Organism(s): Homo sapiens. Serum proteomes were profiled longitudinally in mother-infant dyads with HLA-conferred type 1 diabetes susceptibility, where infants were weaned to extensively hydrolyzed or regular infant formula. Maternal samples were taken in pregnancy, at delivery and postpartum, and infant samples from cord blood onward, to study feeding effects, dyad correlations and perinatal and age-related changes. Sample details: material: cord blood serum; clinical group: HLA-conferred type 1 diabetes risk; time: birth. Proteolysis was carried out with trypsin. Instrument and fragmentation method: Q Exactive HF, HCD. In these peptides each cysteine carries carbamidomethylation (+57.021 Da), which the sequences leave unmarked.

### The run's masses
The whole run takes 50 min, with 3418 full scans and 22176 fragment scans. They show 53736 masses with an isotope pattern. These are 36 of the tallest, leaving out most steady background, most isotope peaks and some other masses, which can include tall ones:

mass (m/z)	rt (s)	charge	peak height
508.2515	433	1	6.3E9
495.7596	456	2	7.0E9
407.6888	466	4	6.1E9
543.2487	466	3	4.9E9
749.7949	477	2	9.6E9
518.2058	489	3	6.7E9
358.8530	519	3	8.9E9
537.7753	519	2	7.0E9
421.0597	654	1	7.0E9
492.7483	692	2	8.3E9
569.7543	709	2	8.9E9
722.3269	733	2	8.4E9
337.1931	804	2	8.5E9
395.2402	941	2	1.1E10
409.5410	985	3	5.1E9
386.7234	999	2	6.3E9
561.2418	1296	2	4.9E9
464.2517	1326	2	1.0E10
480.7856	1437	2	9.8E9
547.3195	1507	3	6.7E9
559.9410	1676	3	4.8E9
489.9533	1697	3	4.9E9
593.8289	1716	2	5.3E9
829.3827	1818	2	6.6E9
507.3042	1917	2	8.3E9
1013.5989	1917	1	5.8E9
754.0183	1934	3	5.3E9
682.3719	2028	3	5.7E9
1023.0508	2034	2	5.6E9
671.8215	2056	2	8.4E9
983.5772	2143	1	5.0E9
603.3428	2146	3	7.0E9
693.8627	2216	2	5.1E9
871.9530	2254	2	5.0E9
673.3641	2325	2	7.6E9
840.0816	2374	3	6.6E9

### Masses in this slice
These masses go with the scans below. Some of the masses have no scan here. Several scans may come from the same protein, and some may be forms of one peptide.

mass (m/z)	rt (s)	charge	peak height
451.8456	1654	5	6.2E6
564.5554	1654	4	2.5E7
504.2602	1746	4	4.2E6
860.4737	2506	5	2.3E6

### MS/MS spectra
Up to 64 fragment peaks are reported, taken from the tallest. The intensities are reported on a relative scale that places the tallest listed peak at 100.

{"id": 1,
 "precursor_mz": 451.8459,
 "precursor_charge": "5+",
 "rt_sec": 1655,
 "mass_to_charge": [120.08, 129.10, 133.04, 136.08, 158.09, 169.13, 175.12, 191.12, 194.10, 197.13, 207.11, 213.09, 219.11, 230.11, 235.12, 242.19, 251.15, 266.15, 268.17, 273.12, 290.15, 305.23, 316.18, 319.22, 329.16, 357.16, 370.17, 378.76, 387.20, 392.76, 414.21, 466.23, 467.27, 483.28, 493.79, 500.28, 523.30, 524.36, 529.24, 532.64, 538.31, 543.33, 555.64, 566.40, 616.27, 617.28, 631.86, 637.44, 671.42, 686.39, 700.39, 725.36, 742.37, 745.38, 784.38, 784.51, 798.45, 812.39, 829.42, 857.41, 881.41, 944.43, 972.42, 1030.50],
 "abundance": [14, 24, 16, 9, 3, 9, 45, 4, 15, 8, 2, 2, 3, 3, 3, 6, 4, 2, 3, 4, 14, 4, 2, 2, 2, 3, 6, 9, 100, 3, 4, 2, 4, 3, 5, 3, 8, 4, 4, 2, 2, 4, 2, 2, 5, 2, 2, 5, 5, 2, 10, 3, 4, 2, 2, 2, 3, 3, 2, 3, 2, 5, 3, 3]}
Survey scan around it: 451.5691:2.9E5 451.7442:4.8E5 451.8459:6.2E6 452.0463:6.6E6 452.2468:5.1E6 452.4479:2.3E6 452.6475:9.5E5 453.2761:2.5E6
Best candidate: LKKPVAFSDYIHPVCLPDR
Reliability: almost certain
Source protein: Prothrombin (F2, P00734)
Peaks accounted for: [(387.20, "y3"), (175.12, "y1"), (133.04, "Imm-C(cam)"), (194.10, "y3²⁺"), (120.08, "Imm-F"), (290.15, "y2"), (700.39, "b12²⁺"), (169.13, "internal-PV-CO"), (136.08, "Imm-Y"), (197.13, "internal-PV"), (242.19, "b2"), (370.17, "y3-NH3"), (637.44, "b6"), (493.79, "b9²⁺"), (273.12, "y2-NH3"), (191.12, "internal-AF-CO"), (467.27, "b12³⁺"), (414.21, "internal-YIH"), (251.15, "internal-IH"), (529.24, "internal-DYIH"), (268.17, "internal-PVA"), (500.28, "y4"), (392.76, "b7²⁺"), (357.16, "internal-PVC"), (235.12, "internal-HP"), (158.09, "y1-NH3"), (798.45, "b14²⁺"), (219.11, "internal-AF"), (784.51, "b7"), (631.86, "b11²⁺"), (566.40, "b5"), (213.09, "internal-PD"), (319.22, "b6²⁺"), (532.64, "b14³⁺")]

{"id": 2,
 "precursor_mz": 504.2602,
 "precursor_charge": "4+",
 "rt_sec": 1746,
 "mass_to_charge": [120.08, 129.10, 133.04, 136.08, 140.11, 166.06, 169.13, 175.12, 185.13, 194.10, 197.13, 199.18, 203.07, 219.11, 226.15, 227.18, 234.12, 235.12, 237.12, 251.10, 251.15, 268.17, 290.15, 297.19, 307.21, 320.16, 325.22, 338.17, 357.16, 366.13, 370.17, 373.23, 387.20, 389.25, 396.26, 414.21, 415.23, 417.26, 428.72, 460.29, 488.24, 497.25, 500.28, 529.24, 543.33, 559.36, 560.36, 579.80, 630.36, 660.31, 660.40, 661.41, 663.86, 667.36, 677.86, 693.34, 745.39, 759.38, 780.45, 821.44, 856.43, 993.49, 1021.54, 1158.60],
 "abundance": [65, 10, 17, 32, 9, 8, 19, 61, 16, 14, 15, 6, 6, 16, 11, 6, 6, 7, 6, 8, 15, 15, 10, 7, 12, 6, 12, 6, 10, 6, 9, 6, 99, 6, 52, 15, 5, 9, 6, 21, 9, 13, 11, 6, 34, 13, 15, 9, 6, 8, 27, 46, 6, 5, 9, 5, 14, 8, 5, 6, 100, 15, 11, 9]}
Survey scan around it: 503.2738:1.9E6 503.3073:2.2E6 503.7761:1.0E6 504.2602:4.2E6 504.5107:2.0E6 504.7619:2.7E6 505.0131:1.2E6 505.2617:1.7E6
Against scan 1, the neutral mass is about 241.18 Da lighter. Shared peaks include that scan's y1, y2, y3, y3²⁺ and y4. Moved by the same mass, divided by the ion's charge: that scan's b5 to 325.22 (b3 here), b6 to 396.26 (b4 here), b7 to 543.33 (b5 here), b12²⁺ to 579.80 (b10²⁺ here), b14²⁺ to 677.86 (b12²⁺ here).
Best candidate: KPVAFSDYIHPVCLPDR
Reliability: almost certain
Source protein: Prothrombin (F2, P00734)
Peaks accounted for: [(856.43, "y7"), (387.20, "y3"), (120.08, "Imm-F"), (175.12, "y1"), (396.26, "b4"), (543.33, "b5"), (136.08, "Imm-Y"), (169.13, "internal-PV-CO"), (133.04, "Imm-C(cam)"), (219.11, "internal-AF"), (268.17, "internal-PVA"), (414.21, "internal-YIH"), (993.49, "y8"), (251.15, "internal-IH"), (197.13, "internal-PV"), (745.39, "b7"), (194.10, "y3²⁺"), (497.25, "y8²⁺"), (307.21, "b3-H2O"), (325.22, "b3"), (500.28, "y4"), (226.15, "b2"), (1021.54, "b9"), (290.15, "y2"), (357.16, "internal-PVC"), (370.17, "y3-NH3"), (1158.60, "b10"), (579.80, "b10²⁺"), (488.24, "y8-H2O²⁺"), (677.86, "b12²⁺"), (660.31, "y5"), (759.38, "y6"), (235.12, "internal-HP"), (428.72, "y7²⁺"), (203.07, "internal-SD"), (366.13, "internal-SDY"), (630.36, "b6"), (529.24, "internal-DYIH")]

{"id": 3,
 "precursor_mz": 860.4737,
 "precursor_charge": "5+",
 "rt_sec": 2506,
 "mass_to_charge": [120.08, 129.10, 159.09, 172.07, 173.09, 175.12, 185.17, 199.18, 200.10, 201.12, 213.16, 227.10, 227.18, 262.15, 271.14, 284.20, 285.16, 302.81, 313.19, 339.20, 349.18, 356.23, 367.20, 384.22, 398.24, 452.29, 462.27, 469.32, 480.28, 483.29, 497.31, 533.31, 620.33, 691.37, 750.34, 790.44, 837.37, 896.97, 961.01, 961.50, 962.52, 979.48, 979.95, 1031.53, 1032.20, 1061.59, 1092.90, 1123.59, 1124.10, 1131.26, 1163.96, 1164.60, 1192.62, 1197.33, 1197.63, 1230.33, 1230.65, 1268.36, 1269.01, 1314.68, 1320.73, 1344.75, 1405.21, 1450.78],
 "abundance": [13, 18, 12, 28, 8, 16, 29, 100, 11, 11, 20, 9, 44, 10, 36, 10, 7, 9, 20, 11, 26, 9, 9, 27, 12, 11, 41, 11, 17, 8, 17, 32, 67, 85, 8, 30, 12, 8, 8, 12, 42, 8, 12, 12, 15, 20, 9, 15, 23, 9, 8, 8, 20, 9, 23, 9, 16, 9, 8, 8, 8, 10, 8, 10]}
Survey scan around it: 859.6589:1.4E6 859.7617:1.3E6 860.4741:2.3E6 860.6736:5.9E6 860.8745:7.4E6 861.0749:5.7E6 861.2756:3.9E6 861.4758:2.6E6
Best candidate: LLGNVLVTVLAIHFGKEFTPEVQASWQKMVTAVASALSSR
Reliability: almost certain
Source protein: Hemoglobin subunit gamma-1 (HBG1, P69891) (or a close relative)
Peaks accounted for: [(199.18, "a2"), (691.37, "y7"), (620.33, "y6"), (227.18, "b2"), (962.52, "y10"), (462.27, "y4"), (271.14, "internal-GNV"), (533.31, "y5"), (790.44, "y8"), (185.17, "internal-VL-CO"), (172.07, "internal-GN"), (384.22, "internal-LGNV"), (349.18, "y3"), (1124.10, "y21²⁺+i"), (1061.59, "y11"), (1192.62, "y12"), (213.16, "internal-VL"), (480.28, "b5-NH3"), (497.31, "b5"), (175.12, "y1"), (1123.59, "y21²⁺"), (120.08, "Imm-F"), (159.09, "Imm-W"), (1031.53, "y28³⁺"), (398.24, "b4"), (200.10, "internal-QA"), (469.32, "a5"), (201.12, "internal-VT"), (284.20, "b3"), (262.15, "y2"), (1230.33, "y34³⁺"), (1092.90, "y30³⁺"), (227.10, "internal-PE"), (1320.73, "y13"), (896.97, "y17²⁺"), (173.09, "internal-TA"), (961.01, "y18²⁺"), (285.16, "internal-LGN")]

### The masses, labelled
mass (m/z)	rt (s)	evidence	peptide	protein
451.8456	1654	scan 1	LKKPVAFSDYIHPVCLPDR	F2
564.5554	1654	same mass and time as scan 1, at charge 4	LKKPVAFSDYIHPVCLPDR	F2
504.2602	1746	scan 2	KPVAFSDYIHPVCLPDR	F2
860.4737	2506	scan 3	LLGNVLVTVLAIHFGKEFTPEVQASWQKMVTAVASALSSR	HBG1 (or a close relative)

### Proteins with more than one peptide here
- Scans 1 and 2: 2 peptides of Prothrombin (F2, P00734). These scans cover residues 468-486 of its 622 residues.